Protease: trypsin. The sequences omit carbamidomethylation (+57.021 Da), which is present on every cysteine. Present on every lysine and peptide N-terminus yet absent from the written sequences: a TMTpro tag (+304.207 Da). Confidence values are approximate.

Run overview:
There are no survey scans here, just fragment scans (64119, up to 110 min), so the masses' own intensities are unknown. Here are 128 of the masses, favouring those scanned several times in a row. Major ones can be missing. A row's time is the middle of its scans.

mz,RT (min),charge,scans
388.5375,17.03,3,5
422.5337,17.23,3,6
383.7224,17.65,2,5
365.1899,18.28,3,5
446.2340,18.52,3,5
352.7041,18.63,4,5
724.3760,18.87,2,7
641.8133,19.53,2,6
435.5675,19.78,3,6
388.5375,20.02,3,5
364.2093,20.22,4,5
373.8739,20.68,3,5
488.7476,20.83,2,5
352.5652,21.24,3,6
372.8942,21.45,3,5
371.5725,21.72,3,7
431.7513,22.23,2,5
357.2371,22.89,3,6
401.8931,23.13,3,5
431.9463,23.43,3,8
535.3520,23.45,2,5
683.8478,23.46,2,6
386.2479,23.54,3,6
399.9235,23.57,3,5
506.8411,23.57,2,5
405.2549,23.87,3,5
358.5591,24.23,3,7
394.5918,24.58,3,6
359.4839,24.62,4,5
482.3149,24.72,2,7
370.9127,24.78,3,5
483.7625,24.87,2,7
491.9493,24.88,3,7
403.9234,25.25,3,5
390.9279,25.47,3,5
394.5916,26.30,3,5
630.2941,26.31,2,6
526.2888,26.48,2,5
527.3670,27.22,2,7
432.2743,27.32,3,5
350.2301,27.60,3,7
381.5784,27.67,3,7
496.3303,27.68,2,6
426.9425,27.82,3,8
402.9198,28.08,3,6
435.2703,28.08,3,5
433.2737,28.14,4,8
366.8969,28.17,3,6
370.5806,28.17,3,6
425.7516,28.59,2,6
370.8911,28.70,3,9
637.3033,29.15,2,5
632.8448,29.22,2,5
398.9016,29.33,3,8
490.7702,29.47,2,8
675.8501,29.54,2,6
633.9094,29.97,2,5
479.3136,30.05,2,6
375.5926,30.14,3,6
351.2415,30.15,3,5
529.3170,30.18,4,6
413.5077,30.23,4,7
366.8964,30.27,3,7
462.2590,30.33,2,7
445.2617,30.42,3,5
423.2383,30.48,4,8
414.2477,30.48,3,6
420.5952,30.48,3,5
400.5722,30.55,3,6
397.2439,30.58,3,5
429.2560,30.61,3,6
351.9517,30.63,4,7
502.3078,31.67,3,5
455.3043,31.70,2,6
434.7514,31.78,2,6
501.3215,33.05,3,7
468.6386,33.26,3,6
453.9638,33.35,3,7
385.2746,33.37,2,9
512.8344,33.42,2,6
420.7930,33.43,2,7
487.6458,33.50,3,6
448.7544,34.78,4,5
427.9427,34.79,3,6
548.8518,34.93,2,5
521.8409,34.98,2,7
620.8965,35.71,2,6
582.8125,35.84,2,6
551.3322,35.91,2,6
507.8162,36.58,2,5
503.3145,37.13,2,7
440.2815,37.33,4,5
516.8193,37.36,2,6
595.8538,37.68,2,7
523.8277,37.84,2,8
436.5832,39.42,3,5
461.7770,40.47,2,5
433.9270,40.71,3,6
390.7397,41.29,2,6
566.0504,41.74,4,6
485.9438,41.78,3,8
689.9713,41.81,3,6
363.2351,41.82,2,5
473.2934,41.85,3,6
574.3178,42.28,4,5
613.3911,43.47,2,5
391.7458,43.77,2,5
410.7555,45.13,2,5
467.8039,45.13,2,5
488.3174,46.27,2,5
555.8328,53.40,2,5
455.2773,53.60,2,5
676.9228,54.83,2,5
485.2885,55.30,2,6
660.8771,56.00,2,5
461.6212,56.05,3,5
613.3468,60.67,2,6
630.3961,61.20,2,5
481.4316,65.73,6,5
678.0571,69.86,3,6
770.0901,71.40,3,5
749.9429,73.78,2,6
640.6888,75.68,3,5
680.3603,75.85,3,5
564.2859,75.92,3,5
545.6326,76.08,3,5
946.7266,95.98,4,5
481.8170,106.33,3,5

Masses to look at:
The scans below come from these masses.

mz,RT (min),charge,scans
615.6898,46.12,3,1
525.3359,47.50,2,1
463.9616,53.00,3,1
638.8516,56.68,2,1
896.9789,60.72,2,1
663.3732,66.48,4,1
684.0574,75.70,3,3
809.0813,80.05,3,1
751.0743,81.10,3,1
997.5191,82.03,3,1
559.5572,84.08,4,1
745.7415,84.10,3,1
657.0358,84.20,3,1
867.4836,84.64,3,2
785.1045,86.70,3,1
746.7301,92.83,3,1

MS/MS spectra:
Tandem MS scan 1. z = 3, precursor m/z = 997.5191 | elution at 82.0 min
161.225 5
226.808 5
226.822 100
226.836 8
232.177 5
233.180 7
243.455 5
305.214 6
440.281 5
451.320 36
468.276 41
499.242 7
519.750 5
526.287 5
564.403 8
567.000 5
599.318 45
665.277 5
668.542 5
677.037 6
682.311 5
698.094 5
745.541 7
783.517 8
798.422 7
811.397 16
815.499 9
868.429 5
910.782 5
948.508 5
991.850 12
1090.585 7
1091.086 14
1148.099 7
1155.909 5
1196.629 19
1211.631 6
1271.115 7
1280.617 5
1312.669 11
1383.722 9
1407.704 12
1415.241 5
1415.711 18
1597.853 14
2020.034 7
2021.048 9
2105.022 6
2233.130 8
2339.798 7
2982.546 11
Annotation: 451.320 -> y1 +K; 1211.631 -> y7; 1312.669 -> y8 +T; 1383.722 -> y9 +A; 1597.853 -> y11 +TL; 948.508 -> y14^2 +ANI; 1090.585 -> y18^2; 1148.099 -> y19^2 +N[Deamidated]; 1196.629 -> y20^2 +P; 468.276 -> b1 +Y; 599.318 -> b2 +M; 811.397 -> b4 +PN[Deamidated]; 868.429 -> b5 +G; 1280.617 -> b10; 440.281 -> a1; 991.850 -> p-NH3^3; 305.214 -> tag ion; 1091.086 -> y18^2 M+1
Possible peptides:
1. YMPN[Deamidated]GGAVANITLATSESWRDK | 0.99

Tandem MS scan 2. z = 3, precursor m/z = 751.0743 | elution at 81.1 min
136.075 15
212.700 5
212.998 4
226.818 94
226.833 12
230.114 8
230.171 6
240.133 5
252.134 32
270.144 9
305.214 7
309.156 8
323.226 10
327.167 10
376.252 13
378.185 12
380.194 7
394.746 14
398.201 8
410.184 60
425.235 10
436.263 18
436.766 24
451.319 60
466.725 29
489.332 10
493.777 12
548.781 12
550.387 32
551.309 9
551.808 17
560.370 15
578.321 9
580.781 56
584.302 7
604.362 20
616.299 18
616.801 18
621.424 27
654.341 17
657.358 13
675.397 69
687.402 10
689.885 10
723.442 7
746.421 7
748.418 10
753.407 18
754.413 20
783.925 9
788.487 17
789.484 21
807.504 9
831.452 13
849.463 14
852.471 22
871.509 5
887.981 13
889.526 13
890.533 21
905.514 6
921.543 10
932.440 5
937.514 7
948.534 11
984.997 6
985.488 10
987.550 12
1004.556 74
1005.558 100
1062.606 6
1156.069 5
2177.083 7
Annotation: 451.319 -> y1 +K; 550.387 -> y2 +V; 621.424 -> y3 +A; 807.504 -> y4 +W; 921.543 -> y5 +N; 410.184 -> b4^2; 932.440 -> b5 +L; 466.725 -> b5^2; 580.781 -> b7^2 +ID; 616.299 -> b8^2 +A; 305.214 -> tag ion; 616.801 -> b8^2 M+1
Possible peptides:
1. M[Oxidation]HDDLIDAVNWAVK | 0.99

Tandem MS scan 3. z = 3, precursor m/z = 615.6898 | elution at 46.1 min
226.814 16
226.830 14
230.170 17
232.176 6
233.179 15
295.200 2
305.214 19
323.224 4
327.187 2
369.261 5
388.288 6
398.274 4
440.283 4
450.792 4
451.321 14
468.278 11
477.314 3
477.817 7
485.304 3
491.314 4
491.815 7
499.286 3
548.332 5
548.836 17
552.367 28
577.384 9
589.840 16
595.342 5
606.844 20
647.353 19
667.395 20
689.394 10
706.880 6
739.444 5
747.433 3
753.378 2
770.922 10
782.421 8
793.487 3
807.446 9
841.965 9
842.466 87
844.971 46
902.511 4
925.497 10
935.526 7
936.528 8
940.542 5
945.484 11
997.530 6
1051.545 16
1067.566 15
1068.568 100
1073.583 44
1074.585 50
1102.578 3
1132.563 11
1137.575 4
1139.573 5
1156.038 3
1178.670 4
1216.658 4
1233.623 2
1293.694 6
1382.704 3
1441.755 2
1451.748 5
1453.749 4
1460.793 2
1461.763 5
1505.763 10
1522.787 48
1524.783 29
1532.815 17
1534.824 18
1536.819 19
Annotation: 451.321 -> y1 +K; 552.367 -> y2 +T; 667.395 -> y3 +D; 782.421 -> y4 +D; 945.484 -> y5 +Y; 689.394 -> y6^2 +K; 468.278 -> b1 +Y; 450.792 -> b2^2 +K; 1178.670 -> b4 +YD; 589.840 -> b4^2; 1293.694 -> b5 +D; 647.353 -> b5^2; 440.283 -> a1; 305.214 -> tag ion
Possible peptides:
1. YKYDDTK | 0.99

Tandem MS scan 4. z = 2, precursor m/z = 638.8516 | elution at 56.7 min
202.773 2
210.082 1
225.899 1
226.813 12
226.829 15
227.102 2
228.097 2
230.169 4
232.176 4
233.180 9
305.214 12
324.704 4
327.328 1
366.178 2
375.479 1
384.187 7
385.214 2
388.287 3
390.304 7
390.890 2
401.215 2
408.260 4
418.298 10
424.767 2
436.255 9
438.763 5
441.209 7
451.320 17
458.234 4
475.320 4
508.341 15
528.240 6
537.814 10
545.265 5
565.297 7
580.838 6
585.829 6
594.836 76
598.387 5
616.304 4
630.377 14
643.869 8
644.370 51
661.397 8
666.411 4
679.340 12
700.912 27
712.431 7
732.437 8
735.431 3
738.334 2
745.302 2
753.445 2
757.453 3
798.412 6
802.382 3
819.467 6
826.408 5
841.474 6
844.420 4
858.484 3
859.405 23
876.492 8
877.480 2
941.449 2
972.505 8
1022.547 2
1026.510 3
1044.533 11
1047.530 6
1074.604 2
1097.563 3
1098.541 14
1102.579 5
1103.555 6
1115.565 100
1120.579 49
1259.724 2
Annotation: 401.215 -> y3 +PER; 458.234 -> y4 +G; 545.265 -> y5 +S; 616.304 -> y6 +A; 802.382 -> y7 +W; 859.405 -> y8 +G; 418.298 -> b1 +I; 475.320 -> b2 +G; 661.397 -> b3 +W; 732.437 -> b4 +A; 819.467 -> b5 +S; 876.492 -> b6 +G; 1102.579 -> b8 +PE; 384.187 -> y3-NH3; 441.209 -> y4-NH3; 528.240 -> y5-NH3; 858.484 -> b6-H2O; 390.304 -> a1; 305.214 -> tag ion
Possible peptides:
1. IGWASGPER | 0.99

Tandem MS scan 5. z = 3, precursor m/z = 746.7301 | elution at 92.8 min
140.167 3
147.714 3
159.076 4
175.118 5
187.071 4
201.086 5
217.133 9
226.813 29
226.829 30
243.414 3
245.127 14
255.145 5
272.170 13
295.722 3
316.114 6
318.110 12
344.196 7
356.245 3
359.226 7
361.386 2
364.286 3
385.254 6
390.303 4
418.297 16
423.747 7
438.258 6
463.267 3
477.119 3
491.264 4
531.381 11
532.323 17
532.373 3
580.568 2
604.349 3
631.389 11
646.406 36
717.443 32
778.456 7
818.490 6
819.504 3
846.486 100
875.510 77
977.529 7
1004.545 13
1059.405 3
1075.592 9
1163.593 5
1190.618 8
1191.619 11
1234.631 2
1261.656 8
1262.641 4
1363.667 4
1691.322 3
Annotation: 175.118 -> y1 +R; 272.170 -> y2 +P; 385.254 -> y3 +L; 532.323 -> y4 +F; 631.389 -> y5 +V; 778.456 -> y6 +F; 875.510 -> y7 +P; 438.258 -> y7^2; 1004.545 -> y8 +E; 1075.592 -> y9 +A; 1190.618 -> y10 +D; 1261.656 -> y11 +A; 418.297 -> b1 +L; 531.381 -> b2 +L; 646.406 -> b3 +D; 717.443 -> b4 +A; 846.486 -> b5 +E; 977.529 -> b6 +M; 1163.593 -> b8 +AD; 1234.631 -> b9 +A; 1363.667 -> b10 +E; 255.145 -> y2-NH3; 390.303 -> a1; 818.490 -> a5; 159.076 -> int(DA-CO); 187.071 -> int(DA); 201.086 -> int(AE); 217.133 -> int(PF-CO); 245.127 -> int(PF); 316.114 -> int(DAE); 318.110 -> int(MAD); 344.196 -> int(PFV); 491.264 -> int(PFVF); 604.349 -> int(PFVFL); 1191.619 -> y10 M+1
Possible peptides:
1. LLDAEMADAEPFVFLPR | 0.99

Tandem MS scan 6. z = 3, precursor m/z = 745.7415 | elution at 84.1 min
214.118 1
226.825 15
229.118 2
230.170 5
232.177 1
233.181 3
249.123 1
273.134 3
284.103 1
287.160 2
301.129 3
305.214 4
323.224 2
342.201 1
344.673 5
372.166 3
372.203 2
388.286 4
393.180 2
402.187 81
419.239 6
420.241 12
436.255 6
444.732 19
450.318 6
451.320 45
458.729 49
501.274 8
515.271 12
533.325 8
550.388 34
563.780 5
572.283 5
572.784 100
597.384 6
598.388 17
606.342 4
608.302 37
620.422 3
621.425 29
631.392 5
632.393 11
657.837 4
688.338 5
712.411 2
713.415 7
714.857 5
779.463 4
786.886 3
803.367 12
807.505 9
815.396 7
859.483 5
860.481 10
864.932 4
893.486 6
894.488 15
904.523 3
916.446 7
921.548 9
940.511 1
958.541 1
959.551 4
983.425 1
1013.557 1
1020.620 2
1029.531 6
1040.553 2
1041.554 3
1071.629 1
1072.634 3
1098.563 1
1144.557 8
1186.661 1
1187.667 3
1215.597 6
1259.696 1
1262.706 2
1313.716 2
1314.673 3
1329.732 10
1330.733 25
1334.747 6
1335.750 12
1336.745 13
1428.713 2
Against scan 2, the neutral mass is about 16.00 Da lighter. Recurring here: scan 2's y1, y2, y3, y4 and y5. Shifted by that mass, divided by the ion's charge: scan 2's b4^2 to 402.187, b5 to 916.446, b5^2 to 458.729, b7^2 to 572.784, b8^2 to 608.302.
Annotation: 451.320 -> y1 +K; 550.388 -> y2 +V; 621.425 -> y3 +A; 807.505 -> y4 +W; 921.548 -> y5 +N; 1020.620 -> y6 +V; 436.255 -> b1 +M; 287.160 -> b2^2 +H; 688.338 -> b3 +D; 344.673 -> b3^2; 803.367 -> b4 +D; 402.187 -> b4^2; 916.446 -> b5 +L; 458.729 -> b5^2; 1029.531 -> b6 +I; 515.271 -> b6^2; 1144.557 -> b7 +D; 572.784 -> b7^2; 1215.597 -> b8 +A; 608.302 -> b8^2; 1314.673 -> b9 +V; 657.837 -> b9^2; 1428.713 -> b10 +N; 714.857 -> b10^2; 904.523 -> y5-NH3; 393.180 -> b4-H2O^2; 563.780 -> b7-H2O^2; 214.118 -> int(VN); 229.118 -> int(DL); 273.134 -> int(NW-CO); 301.129 -> int(NW); 342.201 -> int(DLI); 372.166 -> int(NWA); 305.214 -> tag ion
Possible peptides:
1. MHDDLIDAVNWAVK | 0.99
Probable second peptide in the scan: DLVFDFK, 2+, precursor 746.44. Ions: 533.325 -> b2; 598.388 -> y2; 632.393 -> b3; 713.415 -> y3; 779.463 -> b4; 860.481 -> y4; 894.488 -> b5; 959.551 -> y5; 1041.554 -> b6; 1072.634 -> y6

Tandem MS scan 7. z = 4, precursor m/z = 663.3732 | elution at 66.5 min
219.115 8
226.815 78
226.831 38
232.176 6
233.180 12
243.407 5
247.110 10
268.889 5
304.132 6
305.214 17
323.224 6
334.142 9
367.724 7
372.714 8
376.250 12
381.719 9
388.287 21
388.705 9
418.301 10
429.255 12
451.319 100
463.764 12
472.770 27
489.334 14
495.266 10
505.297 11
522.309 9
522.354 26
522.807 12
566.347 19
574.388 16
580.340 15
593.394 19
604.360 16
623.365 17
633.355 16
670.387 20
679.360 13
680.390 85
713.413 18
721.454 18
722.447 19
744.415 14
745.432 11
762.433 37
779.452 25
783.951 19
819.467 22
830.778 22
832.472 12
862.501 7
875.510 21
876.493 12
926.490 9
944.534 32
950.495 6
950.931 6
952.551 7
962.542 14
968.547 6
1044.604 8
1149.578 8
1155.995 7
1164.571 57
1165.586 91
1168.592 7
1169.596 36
Annotation: 451.319 -> y1 +K; 566.347 -> y2 +D; 713.413 -> y3 +F; 744.415 -> y14^3; 679.360 -> b4; 670.387 -> b7^2 +IDK; 783.951 -> b9^2 +IN; 819.467 -> b10^2 +A; 305.214 -> tag ion
Possible peptides:
1. DSTAIDKINAHYFDK | 0.90
Probable second peptide in the scan: AIDGTLSVM[Oxidation]VGGDK, 3+, precursor 663.04. Ions: 489.334 -> b2; 604.360 -> b3; 623.365 -> y3; 680.390 -> y4; 762.433 -> b5; 779.452 -> y5; 875.510 -> b6; 926.490 -> y6; 962.542 -> b7

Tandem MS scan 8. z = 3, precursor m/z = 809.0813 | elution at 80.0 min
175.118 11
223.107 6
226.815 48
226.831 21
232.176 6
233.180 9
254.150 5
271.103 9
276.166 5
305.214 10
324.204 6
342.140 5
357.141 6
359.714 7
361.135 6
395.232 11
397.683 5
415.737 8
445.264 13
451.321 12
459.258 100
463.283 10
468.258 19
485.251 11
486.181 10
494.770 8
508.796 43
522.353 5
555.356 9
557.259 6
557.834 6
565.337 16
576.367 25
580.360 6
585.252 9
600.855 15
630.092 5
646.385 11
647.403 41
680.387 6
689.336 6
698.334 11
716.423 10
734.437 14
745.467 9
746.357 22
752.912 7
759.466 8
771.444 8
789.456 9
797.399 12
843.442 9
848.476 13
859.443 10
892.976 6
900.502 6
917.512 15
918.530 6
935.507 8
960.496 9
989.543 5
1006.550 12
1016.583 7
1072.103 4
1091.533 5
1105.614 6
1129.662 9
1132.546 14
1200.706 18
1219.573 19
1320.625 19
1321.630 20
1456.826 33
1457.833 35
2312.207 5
Annotation: 175.118 -> y1 +R; 485.251 -> y3 +YF; 689.336 -> y5 +GF; 746.357 -> y6 +G; 859.443 -> y7 +L; 960.496 -> y8 +T; 1132.546 -> y10 +GD; 1219.573 -> y11 +S; 1320.625 -> y12 +T; 463.283 -> b2 +GT; 576.367 -> b3 +L; 647.403 -> b4 +A; 734.437 -> b5 +S; 848.476 -> b6 +N; 935.507 -> b7 +S; 1006.550 -> b8 +A; 1105.614 -> b9 +V; 716.423 -> b5-H2O; 917.512 -> b7-H2O; 361.135 -> int(TSGD); 305.214 -> tag ion; 1321.630 -> y12 M+1
Possible peptides:
1. GTLASNSAVTSGDTLGGFYFR | 0.99

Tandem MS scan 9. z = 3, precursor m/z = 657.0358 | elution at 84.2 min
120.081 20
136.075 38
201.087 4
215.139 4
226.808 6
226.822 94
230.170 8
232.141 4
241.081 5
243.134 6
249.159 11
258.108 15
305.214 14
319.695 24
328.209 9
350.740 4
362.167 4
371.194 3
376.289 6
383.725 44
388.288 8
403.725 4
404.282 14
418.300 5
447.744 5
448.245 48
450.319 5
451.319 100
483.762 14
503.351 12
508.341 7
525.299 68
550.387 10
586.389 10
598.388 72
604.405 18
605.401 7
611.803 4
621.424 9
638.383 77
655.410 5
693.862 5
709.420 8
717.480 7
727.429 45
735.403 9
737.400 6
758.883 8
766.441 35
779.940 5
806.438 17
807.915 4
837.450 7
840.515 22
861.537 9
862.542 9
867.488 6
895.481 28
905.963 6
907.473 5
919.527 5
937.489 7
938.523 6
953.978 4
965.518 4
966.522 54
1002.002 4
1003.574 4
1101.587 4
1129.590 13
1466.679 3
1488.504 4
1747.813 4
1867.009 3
Annotation: 451.319 -> y1 +K; 598.388 -> y2 +F; 727.429 -> y3 +E; 840.515 -> y4 +L; 1003.574 -> y5 +Y; 525.299 -> b2 +GY; 638.383 -> b3 +L; 766.441 -> b4 +Q; 895.481 -> b5 +E; 966.522 -> b6 +A; 1129.590 -> b7 +Y; 709.420 -> y3-H2O; 867.488 -> a5; 938.523 -> a6; 1101.587 -> a7; 201.087 -> int(EA); 215.139 -> int(LE-CO); 243.134 -> int(LE); 258.108 -> int(QE); 371.194 -> int(LQE); 120.081 -> imm F; 136.075 -> imm Y; 305.214 -> tag ion
Possible peptides:
1. GYLQEAYLEFK | 0.99

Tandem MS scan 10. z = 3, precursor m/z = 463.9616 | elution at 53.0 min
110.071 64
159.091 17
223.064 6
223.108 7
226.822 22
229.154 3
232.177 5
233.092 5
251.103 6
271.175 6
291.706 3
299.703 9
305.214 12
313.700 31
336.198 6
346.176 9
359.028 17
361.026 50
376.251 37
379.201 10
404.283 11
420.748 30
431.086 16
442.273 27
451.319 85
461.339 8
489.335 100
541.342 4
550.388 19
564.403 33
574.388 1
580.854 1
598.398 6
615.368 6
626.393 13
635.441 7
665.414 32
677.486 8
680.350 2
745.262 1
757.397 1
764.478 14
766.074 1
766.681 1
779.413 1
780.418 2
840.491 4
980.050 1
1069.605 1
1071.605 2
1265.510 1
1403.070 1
Annotation: 451.319 -> y1 +K; 550.388 -> y2 +V; 665.414 -> y3 +D; 764.478 -> y4 +V; 376.251 -> b1 +A; 489.335 -> b2 +L; 626.393 -> b3 +H; 313.700 -> b3^2; 840.491 -> b5 +VD; 420.748 -> b5^2; 442.273 -> y5-H2O^2; 461.339 -> a2; 598.398 -> a3; 110.071 -> imm H; 305.214 -> tag ion
Possible peptides:
1. ALHVDVK | 0.99

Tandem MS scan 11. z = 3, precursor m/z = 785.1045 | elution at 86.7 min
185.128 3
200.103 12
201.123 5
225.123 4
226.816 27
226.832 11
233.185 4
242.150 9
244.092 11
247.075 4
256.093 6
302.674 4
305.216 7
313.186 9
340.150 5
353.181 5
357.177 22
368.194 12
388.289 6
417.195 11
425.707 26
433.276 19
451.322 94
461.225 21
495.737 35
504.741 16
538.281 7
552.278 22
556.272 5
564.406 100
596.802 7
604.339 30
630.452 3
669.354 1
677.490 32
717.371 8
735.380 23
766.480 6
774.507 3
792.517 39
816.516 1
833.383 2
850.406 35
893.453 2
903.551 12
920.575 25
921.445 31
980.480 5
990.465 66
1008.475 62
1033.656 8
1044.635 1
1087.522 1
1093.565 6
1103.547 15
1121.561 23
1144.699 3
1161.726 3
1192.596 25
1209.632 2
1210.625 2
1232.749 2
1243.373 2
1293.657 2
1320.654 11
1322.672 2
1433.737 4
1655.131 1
Annotation: 451.322 -> y1 +K; 564.406 -> y2 +L; 677.490 -> y3 +I; 792.517 -> y4 +D; 920.575 -> y5 +Q; 1033.656 -> y6 +L; 1161.726 -> y7 +Q; 1232.749 -> y8 +A; 433.276 -> b1 +Q; 604.339 -> b3 +GN; 735.380 -> b4 +M; 850.406 -> b5 +D; 921.445 -> b6 +A; 1008.475 -> b7 +S; 1121.561 -> b8 +I; 1192.596 -> b9 +A; 1320.654 -> b10 +Q; 1433.737 -> b11 +L; 774.507 -> y4-H2O; 903.551 -> y5-NH3; 1144.699 -> y7-NH3; 717.371 -> b4-H2O; 833.383 -> b5-NH3; 990.465 -> b7-H2O; 1103.547 -> b8-H2O; 893.453 -> a6; 980.480 -> a7; 1093.565 -> a8; 185.128 -> int(IA); 200.103 -> int(AQ); 201.123 -> int(SI); 242.150 -> int(QL); 244.092 -> int(QD); 247.075 -> int(MD); 313.186 -> int(IAQ); 357.177 -> int(LQD); 305.216 -> tag ion
Possible peptides:
1. QGNMDASIAQLQDILK | 0.99

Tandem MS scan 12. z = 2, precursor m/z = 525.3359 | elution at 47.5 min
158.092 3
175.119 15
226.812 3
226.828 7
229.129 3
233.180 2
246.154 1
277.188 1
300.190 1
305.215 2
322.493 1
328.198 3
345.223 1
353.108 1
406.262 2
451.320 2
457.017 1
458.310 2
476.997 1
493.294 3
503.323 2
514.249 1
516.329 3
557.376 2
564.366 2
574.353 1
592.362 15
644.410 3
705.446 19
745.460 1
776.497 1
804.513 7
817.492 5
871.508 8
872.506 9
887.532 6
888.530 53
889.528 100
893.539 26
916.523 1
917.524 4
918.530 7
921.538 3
Annotation: 175.119 -> y1 +R; 246.154 -> y2 +A; 345.223 -> y3 +V; 458.310 -> y4 +L; 557.376 -> y5 +V; 644.410 -> y6 +S; 406.262 -> b1 +T; 493.294 -> b2 +S; 592.362 -> b3 +V; 705.446 -> b4 +L; 804.513 -> b5 +V; 158.092 -> y1-NH3; 229.129 -> y2-NH3; 328.198 -> y3-NH3; 574.353 -> b3-H2O; 564.366 -> a3; 516.329 -> p-H2O^2; 300.190 -> int(SVL); 305.215 -> tag ion
Possible peptides:
1. TSVLVAR | 0.99

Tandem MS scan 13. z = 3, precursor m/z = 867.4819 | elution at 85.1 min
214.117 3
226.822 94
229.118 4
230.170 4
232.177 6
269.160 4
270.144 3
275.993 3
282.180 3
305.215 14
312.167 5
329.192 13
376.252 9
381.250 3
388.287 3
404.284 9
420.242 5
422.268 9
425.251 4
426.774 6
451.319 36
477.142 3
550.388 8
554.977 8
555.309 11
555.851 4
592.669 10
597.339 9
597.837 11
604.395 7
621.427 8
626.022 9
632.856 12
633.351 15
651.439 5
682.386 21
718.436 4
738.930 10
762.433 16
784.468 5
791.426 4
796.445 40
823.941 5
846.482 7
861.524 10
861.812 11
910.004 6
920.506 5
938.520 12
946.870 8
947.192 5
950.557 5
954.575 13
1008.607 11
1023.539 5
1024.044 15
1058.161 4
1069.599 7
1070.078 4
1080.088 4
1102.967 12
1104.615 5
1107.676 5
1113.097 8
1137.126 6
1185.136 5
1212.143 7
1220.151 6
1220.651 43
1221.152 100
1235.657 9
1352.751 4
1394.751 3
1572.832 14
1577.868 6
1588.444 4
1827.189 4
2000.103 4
Annotation: 329.192 -> y3 +PGR; 784.468 -> y8; 954.575 -> y10 +GI; 1069.599 -> y11 +D; 1113.097 -> y22^2; 376.252 -> b1 +A; 762.433 -> b5; 823.941 -> b13^2; 1023.539 -> b18^2; 1080.088 -> b19^2 +I; 312.167 -> y3-NH3; 425.251 -> y4-NH3; 861.812 -> p-NH3^3; 305.215 -> tag ion
Possible peptides:
1. ASGLEVSENAIRDGIASAILPGR | 0.90

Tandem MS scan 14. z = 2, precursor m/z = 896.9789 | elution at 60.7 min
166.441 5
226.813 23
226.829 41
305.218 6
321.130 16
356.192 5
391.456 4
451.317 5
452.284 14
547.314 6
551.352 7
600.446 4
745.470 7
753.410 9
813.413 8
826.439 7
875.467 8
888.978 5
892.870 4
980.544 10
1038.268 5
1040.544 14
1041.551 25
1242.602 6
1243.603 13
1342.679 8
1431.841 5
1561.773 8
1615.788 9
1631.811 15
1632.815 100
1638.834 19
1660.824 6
Annotation: 813.413 -> y7; 1040.544 -> y9 +LN; 1242.602 -> y11 +SD; 452.284 -> b1 +F; 551.352 -> b2 +V; 753.410 -> b4 +SD; 980.544 -> b6 +LN; 356.192 -> y3-NH3
Possible peptides:
1. FVSDLNPQNTPTR | 0.90

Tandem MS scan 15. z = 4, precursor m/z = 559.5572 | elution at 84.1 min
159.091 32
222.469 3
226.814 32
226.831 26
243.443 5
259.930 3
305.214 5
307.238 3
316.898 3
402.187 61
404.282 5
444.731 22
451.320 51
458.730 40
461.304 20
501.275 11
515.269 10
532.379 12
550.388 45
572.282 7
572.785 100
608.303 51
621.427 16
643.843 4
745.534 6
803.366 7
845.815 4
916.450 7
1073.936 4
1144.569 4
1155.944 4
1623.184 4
The same neutral mass as scan 6, in a different charge state and at about the same time. Shared peaks include scan 6's b5^2, b6^2, b7, b7^2, b8^2, y1, y2 and y3.
Annotation: 451.320 -> y1 +K; 550.388 -> y2 +V; 621.427 -> y3 +A; 803.366 -> b4; 402.187 -> b4^2; 916.450 -> b5 +L; 458.730 -> b5^2; 515.269 -> b6^2 +I; 1144.569 -> b7 +D; 572.785 -> b7^2; 608.303 -> b8^2 +A; 532.379 -> y2-H2O; 159.091 -> imm W; 305.214 -> tag ion
Possible peptides:
1. MHDDLIDAVNWAVK | 0.99

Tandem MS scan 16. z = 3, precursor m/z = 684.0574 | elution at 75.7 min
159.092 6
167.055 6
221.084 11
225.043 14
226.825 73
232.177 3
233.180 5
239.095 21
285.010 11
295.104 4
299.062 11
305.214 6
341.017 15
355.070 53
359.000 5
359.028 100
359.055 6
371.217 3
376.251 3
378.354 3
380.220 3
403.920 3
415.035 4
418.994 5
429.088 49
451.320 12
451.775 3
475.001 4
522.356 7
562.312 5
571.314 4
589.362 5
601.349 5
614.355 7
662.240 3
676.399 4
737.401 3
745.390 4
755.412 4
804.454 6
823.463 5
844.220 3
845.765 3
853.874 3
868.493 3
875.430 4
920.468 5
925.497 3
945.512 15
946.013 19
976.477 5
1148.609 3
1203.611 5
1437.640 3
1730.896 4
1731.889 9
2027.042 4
Annotation: 451.320 -> y1 +K; 522.356 -> y2 +A; 823.463 -> y4 +WD; 376.251 -> b1 +A; 562.312 -> b3 +AD; 451.775 -> b6^2 +ALR; 614.355 -> b9^2 +LPD; 159.092 -> imm W; 305.214 -> tag ion
Possible peptides:
1. AADALRLPDWDAK | 0.90

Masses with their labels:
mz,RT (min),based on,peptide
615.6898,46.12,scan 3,YKYDDTK
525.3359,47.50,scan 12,TSVLVAR
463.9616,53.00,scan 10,ALHVDVK
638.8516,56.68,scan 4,IGWASGPER
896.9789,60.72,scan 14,FVSDLNPQNTPTR
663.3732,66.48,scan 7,DSTAIDKINAHYFDK
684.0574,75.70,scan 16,AADALRLPDWDAK
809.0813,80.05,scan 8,GTLASNSAVTSGDTLGGFYFR
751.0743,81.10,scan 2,M[Oxidation]HDDLIDAVNWAVK
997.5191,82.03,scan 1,YMPN[Deamidated]GGAVANITLATSESWRDK
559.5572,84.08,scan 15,MHDDLIDAVNWAVK
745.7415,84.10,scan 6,MHDDLIDAVNWAVK
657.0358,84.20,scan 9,GYLQEAYLEFK
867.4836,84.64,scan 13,ASGLEVSENAIRDGIASAILPGR
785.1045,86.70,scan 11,QGNMDASIAQLQDILK
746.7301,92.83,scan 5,LLDAEMADAEPFVFLPR